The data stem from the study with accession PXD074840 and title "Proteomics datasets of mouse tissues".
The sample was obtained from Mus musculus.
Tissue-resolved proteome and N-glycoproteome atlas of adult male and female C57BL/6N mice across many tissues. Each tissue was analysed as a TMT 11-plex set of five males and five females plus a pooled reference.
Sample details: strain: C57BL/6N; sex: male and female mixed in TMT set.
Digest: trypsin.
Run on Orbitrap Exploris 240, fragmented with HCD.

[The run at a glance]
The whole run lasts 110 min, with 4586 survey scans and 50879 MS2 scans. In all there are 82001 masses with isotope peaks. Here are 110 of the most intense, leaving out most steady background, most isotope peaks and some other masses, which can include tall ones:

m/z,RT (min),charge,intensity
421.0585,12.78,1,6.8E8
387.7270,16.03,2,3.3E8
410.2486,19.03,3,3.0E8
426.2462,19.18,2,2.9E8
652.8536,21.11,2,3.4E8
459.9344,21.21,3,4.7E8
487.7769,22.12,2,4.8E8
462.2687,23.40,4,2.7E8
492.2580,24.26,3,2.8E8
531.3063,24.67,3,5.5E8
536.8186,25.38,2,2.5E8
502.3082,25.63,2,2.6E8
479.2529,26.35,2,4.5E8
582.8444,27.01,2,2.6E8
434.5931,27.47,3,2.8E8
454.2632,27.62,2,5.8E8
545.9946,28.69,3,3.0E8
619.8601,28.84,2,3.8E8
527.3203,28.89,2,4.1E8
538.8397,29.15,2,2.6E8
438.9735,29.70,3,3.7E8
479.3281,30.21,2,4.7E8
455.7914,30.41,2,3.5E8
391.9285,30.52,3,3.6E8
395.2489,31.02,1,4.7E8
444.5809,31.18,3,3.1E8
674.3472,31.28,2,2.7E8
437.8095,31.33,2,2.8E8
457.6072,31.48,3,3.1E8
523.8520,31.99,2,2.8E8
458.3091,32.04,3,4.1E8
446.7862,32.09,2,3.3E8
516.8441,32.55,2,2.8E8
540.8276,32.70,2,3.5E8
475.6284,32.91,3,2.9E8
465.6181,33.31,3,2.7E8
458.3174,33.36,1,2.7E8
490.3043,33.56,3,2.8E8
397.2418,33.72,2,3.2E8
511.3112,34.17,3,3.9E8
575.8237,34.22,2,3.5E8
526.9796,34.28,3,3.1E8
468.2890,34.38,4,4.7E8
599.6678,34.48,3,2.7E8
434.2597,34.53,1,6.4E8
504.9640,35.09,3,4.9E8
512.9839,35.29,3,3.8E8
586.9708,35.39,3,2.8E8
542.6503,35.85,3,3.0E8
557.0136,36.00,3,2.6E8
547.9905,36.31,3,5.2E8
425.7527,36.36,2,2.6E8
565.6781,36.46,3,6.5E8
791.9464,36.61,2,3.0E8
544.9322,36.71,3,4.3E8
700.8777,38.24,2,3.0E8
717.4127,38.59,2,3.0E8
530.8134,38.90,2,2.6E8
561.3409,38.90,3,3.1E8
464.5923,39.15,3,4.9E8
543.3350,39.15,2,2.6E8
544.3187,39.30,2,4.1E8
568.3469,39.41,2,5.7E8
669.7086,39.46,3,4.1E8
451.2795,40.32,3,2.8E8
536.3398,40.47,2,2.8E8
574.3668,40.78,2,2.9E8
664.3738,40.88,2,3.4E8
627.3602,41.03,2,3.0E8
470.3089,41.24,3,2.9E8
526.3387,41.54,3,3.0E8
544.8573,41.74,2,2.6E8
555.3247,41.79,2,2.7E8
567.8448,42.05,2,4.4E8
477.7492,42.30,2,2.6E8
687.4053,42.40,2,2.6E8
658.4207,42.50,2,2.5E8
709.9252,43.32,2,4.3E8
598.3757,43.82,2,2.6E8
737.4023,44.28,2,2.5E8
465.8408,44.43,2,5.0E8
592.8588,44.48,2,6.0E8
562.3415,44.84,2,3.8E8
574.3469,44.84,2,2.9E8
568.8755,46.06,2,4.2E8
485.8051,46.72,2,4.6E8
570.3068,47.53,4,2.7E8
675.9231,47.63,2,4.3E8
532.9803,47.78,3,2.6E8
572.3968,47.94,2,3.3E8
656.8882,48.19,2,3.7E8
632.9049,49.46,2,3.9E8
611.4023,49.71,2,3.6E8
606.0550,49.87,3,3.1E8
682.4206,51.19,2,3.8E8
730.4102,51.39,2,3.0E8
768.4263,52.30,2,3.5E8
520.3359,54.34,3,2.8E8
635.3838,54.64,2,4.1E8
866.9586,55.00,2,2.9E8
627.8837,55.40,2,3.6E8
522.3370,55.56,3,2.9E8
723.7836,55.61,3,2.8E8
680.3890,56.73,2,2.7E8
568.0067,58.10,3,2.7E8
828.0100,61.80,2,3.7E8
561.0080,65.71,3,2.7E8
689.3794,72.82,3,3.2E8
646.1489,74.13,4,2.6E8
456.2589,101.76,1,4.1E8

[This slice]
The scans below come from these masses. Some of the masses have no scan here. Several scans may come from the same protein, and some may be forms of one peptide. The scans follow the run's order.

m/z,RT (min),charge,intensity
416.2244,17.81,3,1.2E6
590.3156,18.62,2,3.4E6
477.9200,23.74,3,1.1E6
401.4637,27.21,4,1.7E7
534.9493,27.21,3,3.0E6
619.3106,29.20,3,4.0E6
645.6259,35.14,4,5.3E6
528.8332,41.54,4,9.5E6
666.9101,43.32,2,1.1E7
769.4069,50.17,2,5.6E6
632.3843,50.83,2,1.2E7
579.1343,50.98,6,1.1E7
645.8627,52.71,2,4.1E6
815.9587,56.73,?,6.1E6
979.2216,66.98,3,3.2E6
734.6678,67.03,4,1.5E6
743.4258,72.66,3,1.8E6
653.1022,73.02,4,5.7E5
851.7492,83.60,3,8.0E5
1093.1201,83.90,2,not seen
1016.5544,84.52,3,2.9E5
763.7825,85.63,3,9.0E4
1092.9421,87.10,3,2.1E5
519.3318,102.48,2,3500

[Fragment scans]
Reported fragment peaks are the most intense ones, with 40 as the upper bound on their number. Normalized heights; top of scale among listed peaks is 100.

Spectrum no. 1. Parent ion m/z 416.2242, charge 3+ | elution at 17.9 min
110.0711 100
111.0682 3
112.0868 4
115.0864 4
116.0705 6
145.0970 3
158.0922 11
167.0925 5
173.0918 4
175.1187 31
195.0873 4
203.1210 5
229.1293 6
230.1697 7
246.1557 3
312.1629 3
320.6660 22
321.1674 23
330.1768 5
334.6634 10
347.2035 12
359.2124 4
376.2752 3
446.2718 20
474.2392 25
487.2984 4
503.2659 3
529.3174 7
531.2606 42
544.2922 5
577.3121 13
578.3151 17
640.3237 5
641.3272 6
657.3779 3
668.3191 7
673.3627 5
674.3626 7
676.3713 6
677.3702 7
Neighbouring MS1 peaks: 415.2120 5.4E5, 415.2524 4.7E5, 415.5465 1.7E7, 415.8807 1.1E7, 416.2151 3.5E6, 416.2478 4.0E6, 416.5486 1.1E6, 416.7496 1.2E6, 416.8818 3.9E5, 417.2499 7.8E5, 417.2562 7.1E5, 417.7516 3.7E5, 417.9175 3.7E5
Explained peaks:
175.12,y1
330.18,y7++
359.21,b1
158.09,y1-NH3
474.24,y5-NH3
641.33,y7-H2O
321.17,y7-H2O++
112.09,R-NH3 immonium
230.17,whole tag
Peptide call: (tmt)-EAASAPTTGGR 0.60
Probably co-isolated: (tmt)-EDGHMVTAR [z=3] - y2 246.16, y3 347.20, y4 446.27, b3 531.26, y5 577.31, b4 668.32

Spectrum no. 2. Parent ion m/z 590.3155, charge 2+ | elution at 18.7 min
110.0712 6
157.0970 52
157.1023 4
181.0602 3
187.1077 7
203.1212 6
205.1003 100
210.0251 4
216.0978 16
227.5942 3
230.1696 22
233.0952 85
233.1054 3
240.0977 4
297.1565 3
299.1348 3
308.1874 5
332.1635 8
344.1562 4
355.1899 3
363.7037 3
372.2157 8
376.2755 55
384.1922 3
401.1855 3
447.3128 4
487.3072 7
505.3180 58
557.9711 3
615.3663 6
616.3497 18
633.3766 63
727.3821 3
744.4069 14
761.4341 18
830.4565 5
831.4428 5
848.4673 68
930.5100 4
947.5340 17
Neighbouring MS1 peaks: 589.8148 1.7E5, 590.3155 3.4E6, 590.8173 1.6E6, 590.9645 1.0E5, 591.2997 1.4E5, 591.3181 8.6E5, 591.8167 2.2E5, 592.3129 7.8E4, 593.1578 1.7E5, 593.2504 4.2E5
Explained peaks:
376.28,y1
505.32,y2
633.38,y3
761.43,y4
848.47,y5
947.53,y6
233.10,b2
332.16,b3
487.31,y2-H2O
615.37,y3-H2O
616.35,y3-NH3
744.41,y4-NH3
372.22,y4-H2O++
830.46,y5-H2O
831.44,y5-NH3
930.51,y6-NH3
401.19,b4-H2O
205.10,a2
187.11,internal VS
216.10,internal SQ
344.16,internal SQQ
230.17,whole tag
Peptide call: TMVSQQEK(tmt) 0.99

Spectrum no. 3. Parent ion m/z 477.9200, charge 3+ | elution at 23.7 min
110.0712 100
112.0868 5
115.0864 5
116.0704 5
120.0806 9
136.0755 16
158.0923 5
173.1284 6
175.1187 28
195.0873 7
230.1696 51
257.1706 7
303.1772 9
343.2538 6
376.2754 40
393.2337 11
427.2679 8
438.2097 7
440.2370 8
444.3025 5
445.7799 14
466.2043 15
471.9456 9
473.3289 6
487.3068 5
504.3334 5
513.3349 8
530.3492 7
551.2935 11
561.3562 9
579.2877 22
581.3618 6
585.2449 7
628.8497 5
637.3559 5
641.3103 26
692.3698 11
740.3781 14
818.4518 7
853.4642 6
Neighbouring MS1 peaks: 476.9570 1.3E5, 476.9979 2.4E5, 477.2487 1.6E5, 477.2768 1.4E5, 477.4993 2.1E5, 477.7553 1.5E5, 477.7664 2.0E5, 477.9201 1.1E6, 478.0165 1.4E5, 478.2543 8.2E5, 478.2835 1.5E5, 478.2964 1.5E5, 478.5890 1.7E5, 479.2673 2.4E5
Explained peaks: none made
Peptide call: none found

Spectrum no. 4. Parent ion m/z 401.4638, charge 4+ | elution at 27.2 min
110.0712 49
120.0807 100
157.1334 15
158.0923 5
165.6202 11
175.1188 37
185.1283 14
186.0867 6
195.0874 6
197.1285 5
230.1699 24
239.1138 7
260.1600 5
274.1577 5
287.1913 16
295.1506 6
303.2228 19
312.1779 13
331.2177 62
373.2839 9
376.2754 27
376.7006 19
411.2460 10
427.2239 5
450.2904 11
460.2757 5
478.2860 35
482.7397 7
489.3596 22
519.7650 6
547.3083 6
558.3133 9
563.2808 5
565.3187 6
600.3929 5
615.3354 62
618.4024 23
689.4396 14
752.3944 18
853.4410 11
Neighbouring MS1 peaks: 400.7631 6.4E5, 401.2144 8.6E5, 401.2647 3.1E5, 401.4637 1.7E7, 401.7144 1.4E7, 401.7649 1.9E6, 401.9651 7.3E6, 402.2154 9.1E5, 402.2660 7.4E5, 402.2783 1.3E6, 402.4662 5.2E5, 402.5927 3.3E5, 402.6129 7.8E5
Explained peaks:
175.12,y1
312.18,y2
411.25,y3
558.31,y4
615.34,y5
752.39,y6
376.70,y6++
853.44,y7
427.22,y7++
519.77,y9++
563.28,y10++
331.22,b1
478.29,b2
565.32,b3
158.09,y1-NH3
295.15,y2-NH3
482.74,y8-NH3++
460.28,b2-H2O
547.31,b3-H2O
303.22,a1
450.29,a2
186.09,internal GQ
195.09,internal HG
239.11,internal TH
110.07,H immonium
120.08,F immonium
230.17,whole tag
Peptide call: (tmt)-TFSGQTHGFVHR 0.99

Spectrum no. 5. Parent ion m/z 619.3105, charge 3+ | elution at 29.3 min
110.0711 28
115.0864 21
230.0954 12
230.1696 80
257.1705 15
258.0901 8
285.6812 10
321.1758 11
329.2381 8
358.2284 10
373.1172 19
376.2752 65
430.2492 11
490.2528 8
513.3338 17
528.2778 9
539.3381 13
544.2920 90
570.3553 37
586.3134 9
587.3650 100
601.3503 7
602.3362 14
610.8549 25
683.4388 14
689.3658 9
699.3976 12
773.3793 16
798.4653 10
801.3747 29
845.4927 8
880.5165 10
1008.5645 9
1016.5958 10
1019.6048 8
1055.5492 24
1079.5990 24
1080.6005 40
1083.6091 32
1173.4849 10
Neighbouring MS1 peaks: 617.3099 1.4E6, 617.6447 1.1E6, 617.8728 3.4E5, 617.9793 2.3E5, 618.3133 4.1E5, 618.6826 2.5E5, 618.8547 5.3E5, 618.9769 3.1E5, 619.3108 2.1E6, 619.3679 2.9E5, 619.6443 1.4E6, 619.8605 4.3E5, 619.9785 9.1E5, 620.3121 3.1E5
Explained peaks:
376.28,y1
513.33,y2
257.17,y2++
570.36,y3
285.68,y3++
683.44,y4
798.47,y5
1055.55,y7
528.28,y7++
430.25,b2
544.29,b3
801.37,b5
1173.48,b8
773.38,a5
230.10,internal PC(cam)-CO
258.09,internal PC(cam)
373.12,internal PC(cam)D
110.07,H immonium
230.17,whole tag
Peptide call: (tmt)-EANPC(cam)PC(cam)DIGHK(tmt) 0.99

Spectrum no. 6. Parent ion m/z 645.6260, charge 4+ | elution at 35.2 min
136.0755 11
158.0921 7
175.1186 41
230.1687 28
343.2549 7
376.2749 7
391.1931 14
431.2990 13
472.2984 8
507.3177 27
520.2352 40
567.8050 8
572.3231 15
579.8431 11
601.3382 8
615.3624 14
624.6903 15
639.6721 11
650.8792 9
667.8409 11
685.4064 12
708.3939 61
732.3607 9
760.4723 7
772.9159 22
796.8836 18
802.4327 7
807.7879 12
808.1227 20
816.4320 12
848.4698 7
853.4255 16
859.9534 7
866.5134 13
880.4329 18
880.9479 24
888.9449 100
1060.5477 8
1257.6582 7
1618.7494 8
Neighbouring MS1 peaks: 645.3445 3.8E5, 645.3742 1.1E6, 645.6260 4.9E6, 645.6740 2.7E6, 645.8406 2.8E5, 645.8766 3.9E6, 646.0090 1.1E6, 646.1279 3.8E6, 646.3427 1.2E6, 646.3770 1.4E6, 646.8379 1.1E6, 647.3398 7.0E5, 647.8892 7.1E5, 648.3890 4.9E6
Explained peaks:
376.27,y1
431.30,y3++
760.47,y7++
507.32,y7+++
866.51,y9++
572.32,b3
685.41,b4
848.47,b5
1060.55,b7
802.43,b10++
859.95,b11++
136.08,Y immonium
230.17,whole tag
Peptide call: (tmt)-DQVIYPDGK(tmt)EDQK(tmt)K(tmt) 0.99

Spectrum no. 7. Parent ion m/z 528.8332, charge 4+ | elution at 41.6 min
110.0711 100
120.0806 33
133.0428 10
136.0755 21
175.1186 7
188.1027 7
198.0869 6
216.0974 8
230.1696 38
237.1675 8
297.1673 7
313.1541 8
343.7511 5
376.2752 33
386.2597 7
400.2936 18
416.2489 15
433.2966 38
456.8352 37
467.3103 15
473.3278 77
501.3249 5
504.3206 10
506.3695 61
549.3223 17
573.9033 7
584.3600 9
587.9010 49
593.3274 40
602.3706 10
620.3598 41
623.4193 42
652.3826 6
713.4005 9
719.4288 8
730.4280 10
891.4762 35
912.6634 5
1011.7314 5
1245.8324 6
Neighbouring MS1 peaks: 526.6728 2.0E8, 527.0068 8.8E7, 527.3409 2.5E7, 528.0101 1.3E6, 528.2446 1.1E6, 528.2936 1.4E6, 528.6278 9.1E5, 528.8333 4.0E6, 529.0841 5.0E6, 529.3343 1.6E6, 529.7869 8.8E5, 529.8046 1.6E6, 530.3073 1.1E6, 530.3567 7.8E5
Explained peaks:
376.28,y1
473.33,y2
237.17,y2++
602.37,y3
730.43,y4
343.75,b2++
400.29,b3++
912.66,b4
456.84,b4++
1011.73,b5
506.37,b5++
587.90,b6++
1245.83,b7
623.42,b7++
504.32,b9+++
584.36,y3-H2O
713.40,y4-NH3
110.07,H immonium
136.08,Y immonium
230.17,whole tag
Peptide call: (tmt)-K(tmt)VLIVYAHQEPK(tmt) 0.99

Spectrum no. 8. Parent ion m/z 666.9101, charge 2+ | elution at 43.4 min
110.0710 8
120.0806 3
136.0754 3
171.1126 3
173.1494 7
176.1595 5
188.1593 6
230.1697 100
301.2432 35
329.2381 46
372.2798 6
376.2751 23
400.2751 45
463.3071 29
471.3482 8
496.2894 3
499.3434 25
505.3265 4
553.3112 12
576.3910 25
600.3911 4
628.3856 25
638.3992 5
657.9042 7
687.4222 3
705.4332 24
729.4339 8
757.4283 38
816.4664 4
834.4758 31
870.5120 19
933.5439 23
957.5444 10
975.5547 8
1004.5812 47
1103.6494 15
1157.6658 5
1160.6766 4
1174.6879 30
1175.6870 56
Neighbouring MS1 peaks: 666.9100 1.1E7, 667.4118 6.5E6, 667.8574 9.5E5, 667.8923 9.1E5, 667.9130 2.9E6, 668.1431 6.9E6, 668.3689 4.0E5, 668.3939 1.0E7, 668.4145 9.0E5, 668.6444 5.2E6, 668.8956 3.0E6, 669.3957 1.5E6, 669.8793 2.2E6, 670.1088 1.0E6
Explained peaks:
376.28,y1
463.31,y2
576.39,y3
705.43,y4
834.48,y5
933.54,y6
1004.58,y7
329.24,b1
400.28,b2
499.34,b3
628.39,b4
757.43,b5
870.51,b6
957.54,b7
687.42,y4-H2O
816.47,y5-H2O
301.24,a1
372.28,a2
471.35,a3
600.39,a4
729.43,a5
657.90,prec-H2O++
171.11,internal AV
230.17,whole tag
Peptide call: (tmt)-VAVEELSK(tmt) 0.99

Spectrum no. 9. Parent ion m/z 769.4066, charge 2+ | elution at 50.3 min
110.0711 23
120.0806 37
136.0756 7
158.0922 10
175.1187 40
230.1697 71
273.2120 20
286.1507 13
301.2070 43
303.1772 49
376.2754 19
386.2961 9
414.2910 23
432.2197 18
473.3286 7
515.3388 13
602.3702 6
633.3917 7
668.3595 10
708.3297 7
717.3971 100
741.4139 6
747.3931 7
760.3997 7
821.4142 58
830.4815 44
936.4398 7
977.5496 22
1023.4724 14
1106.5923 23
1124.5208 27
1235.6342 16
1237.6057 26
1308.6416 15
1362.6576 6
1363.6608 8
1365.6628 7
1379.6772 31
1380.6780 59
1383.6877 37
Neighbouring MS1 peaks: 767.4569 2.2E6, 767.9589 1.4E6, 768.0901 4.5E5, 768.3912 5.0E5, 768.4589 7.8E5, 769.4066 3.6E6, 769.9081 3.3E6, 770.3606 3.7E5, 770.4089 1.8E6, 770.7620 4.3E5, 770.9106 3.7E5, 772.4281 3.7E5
Explained peaks:
175.12,y1
303.18,y2
432.22,y3
708.33,y5
821.41,y6
936.44,y7
1023.47,y8
1124.52,y9
1237.61,y10
301.21,b1
414.29,b2
515.34,b3
602.37,b4
717.40,b5
830.48,b6
977.55,b7
1106.59,b8
1235.63,b9
158.09,y1-NH3
286.15,y2-NH3
273.21,a1
386.30,a2
760.40,prec-H2O++
120.08,F immonium
230.17,whole tag
Peptide call: (tmt)-ALTSDIFEEQR 0.99

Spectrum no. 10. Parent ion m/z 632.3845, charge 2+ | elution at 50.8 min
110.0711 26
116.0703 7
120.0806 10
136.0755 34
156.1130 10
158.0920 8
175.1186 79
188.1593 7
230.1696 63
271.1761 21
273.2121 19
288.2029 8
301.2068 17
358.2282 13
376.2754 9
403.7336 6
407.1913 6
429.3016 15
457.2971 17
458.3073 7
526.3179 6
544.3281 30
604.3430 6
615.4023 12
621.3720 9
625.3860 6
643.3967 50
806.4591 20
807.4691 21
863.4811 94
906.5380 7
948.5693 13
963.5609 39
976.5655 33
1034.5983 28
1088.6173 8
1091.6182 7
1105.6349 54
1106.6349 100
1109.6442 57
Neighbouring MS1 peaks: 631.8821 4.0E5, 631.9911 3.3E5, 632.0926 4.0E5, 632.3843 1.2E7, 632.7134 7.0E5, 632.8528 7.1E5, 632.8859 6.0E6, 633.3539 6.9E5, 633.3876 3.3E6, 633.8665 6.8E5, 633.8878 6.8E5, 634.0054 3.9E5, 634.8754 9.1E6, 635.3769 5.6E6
Explained peaks:
175.12,y1
288.20,y2
458.31,y4
621.37,y5
807.47,y7
906.54,y8
963.56,y9
301.21,b1
358.23,b2
457.30,b3
544.33,b4
643.40,b5
806.46,b6
863.48,b7
976.57,b8
158.09,y1-NH3
271.18,y2-NH3
604.34,y5-NH3
526.32,b4-H2O
625.39,b5-H2O
273.21,a1
429.30,a3
615.40,a5
948.57,a8
407.19,internal SVYG
136.08,Y immonium
230.17,whole tag
Peptide call: (tmt)-AGVSVYGIIR 0.99

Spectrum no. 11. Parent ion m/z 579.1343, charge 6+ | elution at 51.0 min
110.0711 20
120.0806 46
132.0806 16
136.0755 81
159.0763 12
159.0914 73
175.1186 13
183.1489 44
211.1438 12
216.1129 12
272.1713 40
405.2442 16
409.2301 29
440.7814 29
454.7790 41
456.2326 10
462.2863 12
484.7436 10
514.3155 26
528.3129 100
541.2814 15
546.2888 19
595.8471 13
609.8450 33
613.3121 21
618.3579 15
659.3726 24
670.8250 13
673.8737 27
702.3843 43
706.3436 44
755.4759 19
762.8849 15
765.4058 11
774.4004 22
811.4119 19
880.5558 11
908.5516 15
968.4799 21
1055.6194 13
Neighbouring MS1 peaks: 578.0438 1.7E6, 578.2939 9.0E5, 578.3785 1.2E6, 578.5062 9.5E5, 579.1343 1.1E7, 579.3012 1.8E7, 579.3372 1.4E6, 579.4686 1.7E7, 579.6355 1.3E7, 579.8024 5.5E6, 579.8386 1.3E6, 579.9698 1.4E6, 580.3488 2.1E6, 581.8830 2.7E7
Explained peaks: none made
Peptide call: unidentified

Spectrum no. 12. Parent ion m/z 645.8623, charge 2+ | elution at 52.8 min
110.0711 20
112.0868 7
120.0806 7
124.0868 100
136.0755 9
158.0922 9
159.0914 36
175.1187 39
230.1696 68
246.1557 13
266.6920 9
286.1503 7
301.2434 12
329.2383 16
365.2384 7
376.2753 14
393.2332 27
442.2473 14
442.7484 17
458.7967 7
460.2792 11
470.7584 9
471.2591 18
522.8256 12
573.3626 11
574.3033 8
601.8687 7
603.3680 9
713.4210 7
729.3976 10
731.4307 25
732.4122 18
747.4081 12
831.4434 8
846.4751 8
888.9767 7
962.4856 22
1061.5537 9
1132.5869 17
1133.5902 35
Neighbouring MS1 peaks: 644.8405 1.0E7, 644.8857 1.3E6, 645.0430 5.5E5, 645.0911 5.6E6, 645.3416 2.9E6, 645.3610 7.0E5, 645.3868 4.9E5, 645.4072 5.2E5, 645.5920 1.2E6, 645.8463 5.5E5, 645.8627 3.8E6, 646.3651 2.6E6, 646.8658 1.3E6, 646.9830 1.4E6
Explained peaks:
175.12,y1
831.44,y7
962.49,y8
329.24,b1
460.28,b2
573.36,b3
731.43,b5
158.09,y1-NH3
286.15,y2-NH3
713.42,b5-H2O
301.24,a1
112.09,R-NH3 immonium
159.09,W immonium
230.17,whole tag
Peptide call: (tmt)-VMLASWAQR 0.99

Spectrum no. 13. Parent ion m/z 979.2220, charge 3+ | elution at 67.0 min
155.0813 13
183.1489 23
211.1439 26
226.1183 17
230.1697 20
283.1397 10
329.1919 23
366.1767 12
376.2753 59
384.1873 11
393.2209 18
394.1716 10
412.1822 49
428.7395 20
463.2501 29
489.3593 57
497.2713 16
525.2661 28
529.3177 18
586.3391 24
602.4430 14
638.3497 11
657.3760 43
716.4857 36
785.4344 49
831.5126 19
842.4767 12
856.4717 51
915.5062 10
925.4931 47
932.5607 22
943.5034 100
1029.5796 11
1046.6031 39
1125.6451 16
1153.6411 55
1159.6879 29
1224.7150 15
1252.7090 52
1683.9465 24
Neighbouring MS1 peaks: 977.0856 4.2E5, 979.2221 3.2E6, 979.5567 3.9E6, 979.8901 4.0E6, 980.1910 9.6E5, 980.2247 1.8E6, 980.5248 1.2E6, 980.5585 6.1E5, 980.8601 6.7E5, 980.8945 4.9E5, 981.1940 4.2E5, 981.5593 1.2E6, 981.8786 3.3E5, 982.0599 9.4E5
Explained peaks:
376.28,y1
489.36,y2
602.44,y3
716.49,y4
831.51,y5
932.56,y6
1046.60,y7
1159.69,y8
1683.95,y14
842.48,y14++
529.32,b3
586.34,b4
657.38,b5
785.43,b6
856.47,b7
943.50,b8
1153.64,b10
1252.71,b11
1029.58,y7-NH3
925.49,b8-H2O
915.51,a8
1125.65,a10
1224.72,a11
155.08,internal PG
183.15,internal PL-CO
211.14,internal PL
226.12,internal PGA
283.14,internal PGAG
384.19,internal QASP
412.18,internal PGAGE
525.27,internal PGAGEI
230.17,whole tag
Peptide call: (tmt)-GIEGAQASPLVPGAGEIINTDNIIK(tmt) 0.99

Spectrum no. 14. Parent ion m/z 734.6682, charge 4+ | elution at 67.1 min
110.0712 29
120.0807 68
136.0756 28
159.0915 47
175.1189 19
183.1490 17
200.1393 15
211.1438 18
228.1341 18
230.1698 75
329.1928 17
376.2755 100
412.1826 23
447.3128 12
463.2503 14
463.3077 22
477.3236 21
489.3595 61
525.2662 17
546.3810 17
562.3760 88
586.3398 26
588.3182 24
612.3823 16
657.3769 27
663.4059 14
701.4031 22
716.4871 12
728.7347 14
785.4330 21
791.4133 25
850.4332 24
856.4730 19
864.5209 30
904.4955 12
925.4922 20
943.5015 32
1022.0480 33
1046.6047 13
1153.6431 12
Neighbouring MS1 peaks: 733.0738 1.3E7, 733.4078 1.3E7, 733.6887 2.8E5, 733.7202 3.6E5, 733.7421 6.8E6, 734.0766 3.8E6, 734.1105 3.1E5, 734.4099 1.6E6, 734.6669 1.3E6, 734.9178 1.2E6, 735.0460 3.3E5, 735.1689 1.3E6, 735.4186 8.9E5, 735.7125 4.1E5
Same neutral mass as scan 13, at another charge and at about the same time. The peaks in common include that scan's b6, b7, b8, b10, y1, y2, y4 and y7.
Explained peaks:
376.28,y1
489.36,y2
716.49,y4
1046.60,y7
586.34,b4
657.38,b5
785.43,b6
856.47,b7
943.50,b8
1153.64,b10
925.49,b8-H2O
412.18,internal PGAGE
525.27,internal PGAGEI
230.17,whole tag
Peptide call: (tmt)-GIEGAQASPLVPGAGEIINTDNIIK(tmt) 0.90

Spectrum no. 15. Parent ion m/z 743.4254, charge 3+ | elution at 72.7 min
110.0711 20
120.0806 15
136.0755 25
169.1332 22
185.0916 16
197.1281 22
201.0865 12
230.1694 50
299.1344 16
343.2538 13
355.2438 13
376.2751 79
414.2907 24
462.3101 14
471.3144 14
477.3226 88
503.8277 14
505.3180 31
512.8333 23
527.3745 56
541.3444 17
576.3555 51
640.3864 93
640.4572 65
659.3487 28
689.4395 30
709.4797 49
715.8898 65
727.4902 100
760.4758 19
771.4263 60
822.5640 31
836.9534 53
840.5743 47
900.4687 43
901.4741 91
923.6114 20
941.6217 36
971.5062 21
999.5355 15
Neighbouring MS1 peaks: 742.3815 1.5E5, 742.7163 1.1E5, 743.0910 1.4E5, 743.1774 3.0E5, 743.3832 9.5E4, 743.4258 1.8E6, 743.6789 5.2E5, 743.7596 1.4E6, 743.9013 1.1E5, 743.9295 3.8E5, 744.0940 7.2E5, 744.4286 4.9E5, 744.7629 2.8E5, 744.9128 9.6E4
Explained peaks:
376.28,y1
477.32,y2
640.39,y3
771.43,y4
900.47,y5
971.51,y6
343.25,b1
414.29,b2
527.37,b3
640.46,b4
727.49,b5
840.57,b6
941.62,b7
709.48,b5-H2O
822.56,b6-H2O
923.61,b7-H2O
201.09,internal AE
136.08,Y immonium
230.17,whole tag
Peptide call: (tmt)-LALLSLTTGGTAEMYTK(tmt) 0.99

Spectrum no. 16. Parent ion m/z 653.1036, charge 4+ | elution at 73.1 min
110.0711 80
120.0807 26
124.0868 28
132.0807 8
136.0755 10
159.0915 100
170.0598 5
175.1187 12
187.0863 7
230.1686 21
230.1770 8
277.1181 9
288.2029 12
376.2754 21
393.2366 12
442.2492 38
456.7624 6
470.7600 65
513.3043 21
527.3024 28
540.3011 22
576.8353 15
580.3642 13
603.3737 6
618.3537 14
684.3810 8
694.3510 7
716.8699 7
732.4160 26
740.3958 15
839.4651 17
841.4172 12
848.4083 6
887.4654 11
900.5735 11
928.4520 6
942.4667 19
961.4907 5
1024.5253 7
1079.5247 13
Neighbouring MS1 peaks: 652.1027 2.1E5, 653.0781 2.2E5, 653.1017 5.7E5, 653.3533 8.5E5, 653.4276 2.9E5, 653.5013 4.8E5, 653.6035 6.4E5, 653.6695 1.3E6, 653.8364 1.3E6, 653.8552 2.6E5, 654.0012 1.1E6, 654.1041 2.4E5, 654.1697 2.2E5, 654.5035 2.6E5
Explained peaks:
376.28,y1
580.36,y3
740.40,y4
887.47,y5
1024.53,y6
716.87,y10++
393.24,b1
540.30,b2
839.47,b4
110.07,H immonium
120.08,F immonium
136.08,Y immonium
159.09,W immonium
230.17,whole tag
Peptide call: (tmt)-YFLWPLQHGTLHFC(cam)GFK(tmt) 0.99

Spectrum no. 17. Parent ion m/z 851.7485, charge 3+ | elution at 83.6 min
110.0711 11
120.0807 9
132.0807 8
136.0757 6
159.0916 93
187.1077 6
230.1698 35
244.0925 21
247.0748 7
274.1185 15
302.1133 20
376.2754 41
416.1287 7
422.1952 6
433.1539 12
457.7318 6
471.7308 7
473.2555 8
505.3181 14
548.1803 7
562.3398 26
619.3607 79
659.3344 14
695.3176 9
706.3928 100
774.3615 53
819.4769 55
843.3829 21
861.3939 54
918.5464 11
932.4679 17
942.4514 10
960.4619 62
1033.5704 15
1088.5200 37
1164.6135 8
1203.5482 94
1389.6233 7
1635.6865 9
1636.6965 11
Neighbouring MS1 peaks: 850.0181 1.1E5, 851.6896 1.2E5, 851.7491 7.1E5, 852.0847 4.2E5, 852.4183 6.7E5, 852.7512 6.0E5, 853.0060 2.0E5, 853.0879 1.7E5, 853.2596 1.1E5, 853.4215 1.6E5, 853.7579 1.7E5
Explained peaks:
376.28,y1
505.32,y2
562.34,y3
619.36,y4
706.39,y5
819.48,y6
918.55,y7
1033.57,y8
1164.61,y9
473.26,b3
659.33,b4
774.36,b5
861.39,b6
960.46,b7
1088.52,b8
1203.55,b9
1389.62,b10
1635.69,b12
843.38,b6-H2O
942.45,b7-H2O
932.47,a7
187.11,internal SV
244.09,internal QD
247.07,internal MD
274.12,internal WD-CO
302.11,internal WD
433.15,internal DWM
548.18,internal DWMD
159.09,W immonium
230.17,whole tag
1636.70,b12 isotope
Peptide call: (tmt)-EGGWDSVQDWMDVLSGGEK(tmt) 0.99

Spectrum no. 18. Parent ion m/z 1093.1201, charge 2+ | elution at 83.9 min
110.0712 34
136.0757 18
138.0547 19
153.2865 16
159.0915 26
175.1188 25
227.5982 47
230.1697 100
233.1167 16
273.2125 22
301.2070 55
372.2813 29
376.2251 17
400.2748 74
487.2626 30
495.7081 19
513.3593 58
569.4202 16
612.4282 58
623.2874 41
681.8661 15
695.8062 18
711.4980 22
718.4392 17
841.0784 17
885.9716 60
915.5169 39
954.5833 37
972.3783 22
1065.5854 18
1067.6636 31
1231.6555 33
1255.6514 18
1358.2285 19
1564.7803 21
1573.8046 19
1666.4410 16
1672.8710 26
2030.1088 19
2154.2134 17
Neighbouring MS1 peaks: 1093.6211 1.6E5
Explained peaks:
175.12,y1
487.26,y4
1231.66,y10
1573.80,y13
1672.87,y14
301.21,b1
400.27,b2
513.36,b3
612.43,b4
711.50,b5
954.58,b7
1067.66,b8
273.21,a1
372.28,a2
159.09,W immonium
230.17,whole tag
Peptide call: (tmt)-AVIVVQDIFGWQLPNTR 0.99

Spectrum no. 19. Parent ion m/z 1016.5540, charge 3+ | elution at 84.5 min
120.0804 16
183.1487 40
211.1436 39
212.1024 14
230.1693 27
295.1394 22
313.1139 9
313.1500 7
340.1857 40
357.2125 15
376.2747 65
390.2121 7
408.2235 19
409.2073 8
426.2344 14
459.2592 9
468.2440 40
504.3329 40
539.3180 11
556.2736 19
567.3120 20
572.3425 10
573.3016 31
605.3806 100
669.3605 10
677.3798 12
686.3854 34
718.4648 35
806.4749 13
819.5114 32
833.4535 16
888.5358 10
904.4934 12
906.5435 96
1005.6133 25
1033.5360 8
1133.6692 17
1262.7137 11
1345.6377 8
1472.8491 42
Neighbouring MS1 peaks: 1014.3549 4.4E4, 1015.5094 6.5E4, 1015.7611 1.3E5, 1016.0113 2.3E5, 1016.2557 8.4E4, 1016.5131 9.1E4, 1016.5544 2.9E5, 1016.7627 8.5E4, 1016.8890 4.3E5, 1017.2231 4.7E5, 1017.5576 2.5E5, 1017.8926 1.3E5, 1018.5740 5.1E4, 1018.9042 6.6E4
Explained peaks:
376.27,y1
504.33,y2
605.38,y3
718.46,y4
819.51,y5
906.54,y6
1005.61,y7
1133.67,y8
1262.71,y9
1472.85,y11
212.10,b2
313.15,b3
426.23,b4
573.30,b5
686.39,b6
833.45,b7
904.49,b8
1033.54,b9
888.54,y6-H2O
295.14,b3-H2O
408.22,b4-H2O
409.21,b4-NH3
556.27,b5-NH3
669.36,b6-NH3
1345.64,b12-H2O
183.15,internal IP-CO
211.14,internal IP
340.19,internal PLE
459.26,internal PTLF
468.24,internal PLEQ
567.31,internal PLEQV
572.34,internal PTLFI
120.08,F immonium
230.17,whole tag
Peptide call: NPTLFIFAENDTVIPLEQVSTLTQK(tmt) 0.99

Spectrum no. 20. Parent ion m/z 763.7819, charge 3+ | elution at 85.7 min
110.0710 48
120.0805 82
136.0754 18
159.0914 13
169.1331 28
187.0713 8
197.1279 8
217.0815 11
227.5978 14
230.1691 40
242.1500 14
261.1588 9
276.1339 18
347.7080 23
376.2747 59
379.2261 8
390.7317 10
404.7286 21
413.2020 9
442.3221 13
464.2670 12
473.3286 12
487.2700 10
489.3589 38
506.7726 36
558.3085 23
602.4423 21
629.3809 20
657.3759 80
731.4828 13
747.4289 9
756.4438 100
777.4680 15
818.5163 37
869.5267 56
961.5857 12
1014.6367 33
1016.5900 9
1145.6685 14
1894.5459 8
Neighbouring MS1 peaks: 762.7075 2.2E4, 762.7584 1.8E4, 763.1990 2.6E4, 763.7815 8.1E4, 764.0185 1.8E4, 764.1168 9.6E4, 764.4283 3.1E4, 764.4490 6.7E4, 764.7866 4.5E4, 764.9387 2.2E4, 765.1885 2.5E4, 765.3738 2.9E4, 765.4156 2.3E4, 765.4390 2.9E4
Explained peaks:
376.27,y1
489.36,y2
602.44,y3
731.48,y4
818.52,y5
1014.64,y7
1145.67,y8
487.27,b3
558.31,b4
657.38,b5
756.44,b6
869.53,b7
1016.59,b8
629.38,a5
169.13,internal PV-CO
187.07,internal GE
197.13,internal PV
217.08,internal SE
261.16,internal LF
276.13,internal FQ
413.20,internal PVSE
120.08,F immonium
230.17,whole tag
Peptide call: (tmt)-AGEAVVLFQMPVSELLK(tmt) 0.99

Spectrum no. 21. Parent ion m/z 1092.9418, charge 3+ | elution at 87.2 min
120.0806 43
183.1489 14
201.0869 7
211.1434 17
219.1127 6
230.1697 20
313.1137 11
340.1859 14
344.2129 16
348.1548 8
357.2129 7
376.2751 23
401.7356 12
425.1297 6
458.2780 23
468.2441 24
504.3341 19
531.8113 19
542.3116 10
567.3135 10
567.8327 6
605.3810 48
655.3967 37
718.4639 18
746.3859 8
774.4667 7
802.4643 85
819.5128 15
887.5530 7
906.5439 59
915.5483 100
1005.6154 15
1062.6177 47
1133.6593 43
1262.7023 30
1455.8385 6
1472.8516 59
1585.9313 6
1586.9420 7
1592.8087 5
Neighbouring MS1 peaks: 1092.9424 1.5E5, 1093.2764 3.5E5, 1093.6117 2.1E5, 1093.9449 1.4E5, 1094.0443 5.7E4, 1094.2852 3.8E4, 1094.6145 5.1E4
Against scan 19, this peptide measures about 229.16 Da heavier. Recurring here: that scan's y1, y2, y3, y4, y5, y6, y7 and y11. Shifted by that mass: scan 19's b3 to 542.31, b4 to 655.40, b5 to 802.46, b6 to 915.55, b7 to 1062.62.
Explained peaks:
376.28,y1
504.33,y2
605.38,y3
718.46,y4
819.51,y5
906.54,y6
1005.62,y7
1472.85,y11
1585.93,y12
344.21,b1
542.31,b3
655.40,b4
802.46,b5
915.55,b6
1062.62,b7
1133.66,b8
1262.70,b9
1592.81,b12
774.47,a5
887.55,a6
183.15,internal IP-CO
201.09,internal AE
211.14,internal IP
219.11,internal FA
340.19,internal PLE
348.15,internal FAE
468.24,internal PLEQ
567.31,internal PLEQV
120.08,F immonium
230.17,whole tag
1586.94,y12 isotope
Peptide call: (tmt)-NPTLFIFAENDTVIPLEQVSTLTQK(tmt) 0.99

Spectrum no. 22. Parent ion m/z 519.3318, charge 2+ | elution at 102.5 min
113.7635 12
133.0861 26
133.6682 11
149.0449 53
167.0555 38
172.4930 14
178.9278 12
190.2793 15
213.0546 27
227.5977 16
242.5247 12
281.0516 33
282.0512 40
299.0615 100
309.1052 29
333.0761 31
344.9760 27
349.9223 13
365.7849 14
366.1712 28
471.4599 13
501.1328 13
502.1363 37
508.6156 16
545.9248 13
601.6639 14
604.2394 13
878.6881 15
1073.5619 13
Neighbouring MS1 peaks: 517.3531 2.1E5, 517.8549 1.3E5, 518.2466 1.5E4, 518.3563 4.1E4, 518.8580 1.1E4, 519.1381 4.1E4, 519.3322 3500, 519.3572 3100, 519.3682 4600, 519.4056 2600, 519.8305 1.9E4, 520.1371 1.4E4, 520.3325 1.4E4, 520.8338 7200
Explained peaks: none made
Peptide call: unidentified

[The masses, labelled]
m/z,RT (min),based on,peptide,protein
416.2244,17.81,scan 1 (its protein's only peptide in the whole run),(tmt)-EAASAPTTGGR (uncertain),"UPF0690 protein C1orf52 homolog (Q9CWU4), if the peptide is right (rests on one peptide)"
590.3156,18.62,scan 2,TMVSQQEK(tmt),Abcd3
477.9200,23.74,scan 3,not assigned,-
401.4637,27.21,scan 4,(tmt)-TFSGQTHGFVHR,Cmbl
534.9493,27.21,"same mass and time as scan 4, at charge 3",(tmt)-TFSGQTHGFVHR,Cmbl
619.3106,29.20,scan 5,(tmt)-EANPC(cam)PC(cam)DIGHK(tmt),Cmbl
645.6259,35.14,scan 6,(tmt)-DQVIYPDGK(tmt)EDQK(tmt)K(tmt),Abcd3
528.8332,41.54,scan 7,(tmt)-K(tmt)VLIVYAHQEPK(tmt),Nqo2
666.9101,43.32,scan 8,(tmt)-VAVEELSK(tmt),Nqo2
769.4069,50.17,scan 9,(tmt)-ALTSDIFEEQR,Nqo2
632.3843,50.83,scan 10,(tmt)-AGVSVYGIIR,Cmbl
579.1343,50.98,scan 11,not assigned,-
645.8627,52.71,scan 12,(tmt)-VMLASWAQR,Nqo2
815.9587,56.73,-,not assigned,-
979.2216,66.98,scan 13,(tmt)-GIEGAQASPLVPGAGEIINTDNIIK(tmt),Abcd3
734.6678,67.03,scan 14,(tmt)-GIEGAQASPLVPGAGEIINTDNIIK(tmt),Abcd3
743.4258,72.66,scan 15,(tmt)-LALLSLTTGGTAEMYTK(tmt),Nqo2
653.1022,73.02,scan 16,(tmt)-YFLWPLQHGTLHFC(cam)GFK(tmt),Nqo2
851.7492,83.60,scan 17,(tmt)-EGGWDSVQDWMDVLSGGEK(tmt),Abcd3
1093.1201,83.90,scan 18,(tmt)-AVIVVQDIFGWQLPNTR,Cmbl
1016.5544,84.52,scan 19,NPTLFIFAENDTVIPLEQVSTLTQK(tmt),Cmbl
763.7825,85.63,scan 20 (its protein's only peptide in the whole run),(tmt)-AGEAVVLFQMPVSELLK(tmt),Manba (rests on one peptide)
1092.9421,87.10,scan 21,(tmt)-NPTLFIFAENDTVIPLEQVSTLTQK(tmt),Cmbl
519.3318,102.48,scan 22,not assigned,-

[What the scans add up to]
- Scans 2, 6, 13, 14 and 17: 4 peptides of ATP-binding cassette sub-family D member 3 (Abcd3, P55096). These scans cover residues 409-441, 521-534 and 558-576 of its 659 residues.
- Scans 4, 5, 10, 18, 19 and 21: 5 peptides of Carboxymethylenebutenolidase homolog (Cmbl, Q8R1G2). These scans cover residues 4-15, 44-60, 150-159, 169-193 and 206-217 of its 245 residues.
- Scans 7, 8, 9, 12, 15 and 16: 6 peptides of Ribosyldihydronicotinamide dehydrogenase [quinone] (Nqo2, Q9JI75). These scans cover residues 5-16, 25-32, 80-90, 142-158, 167-183 and 203-211 of its 231 residues.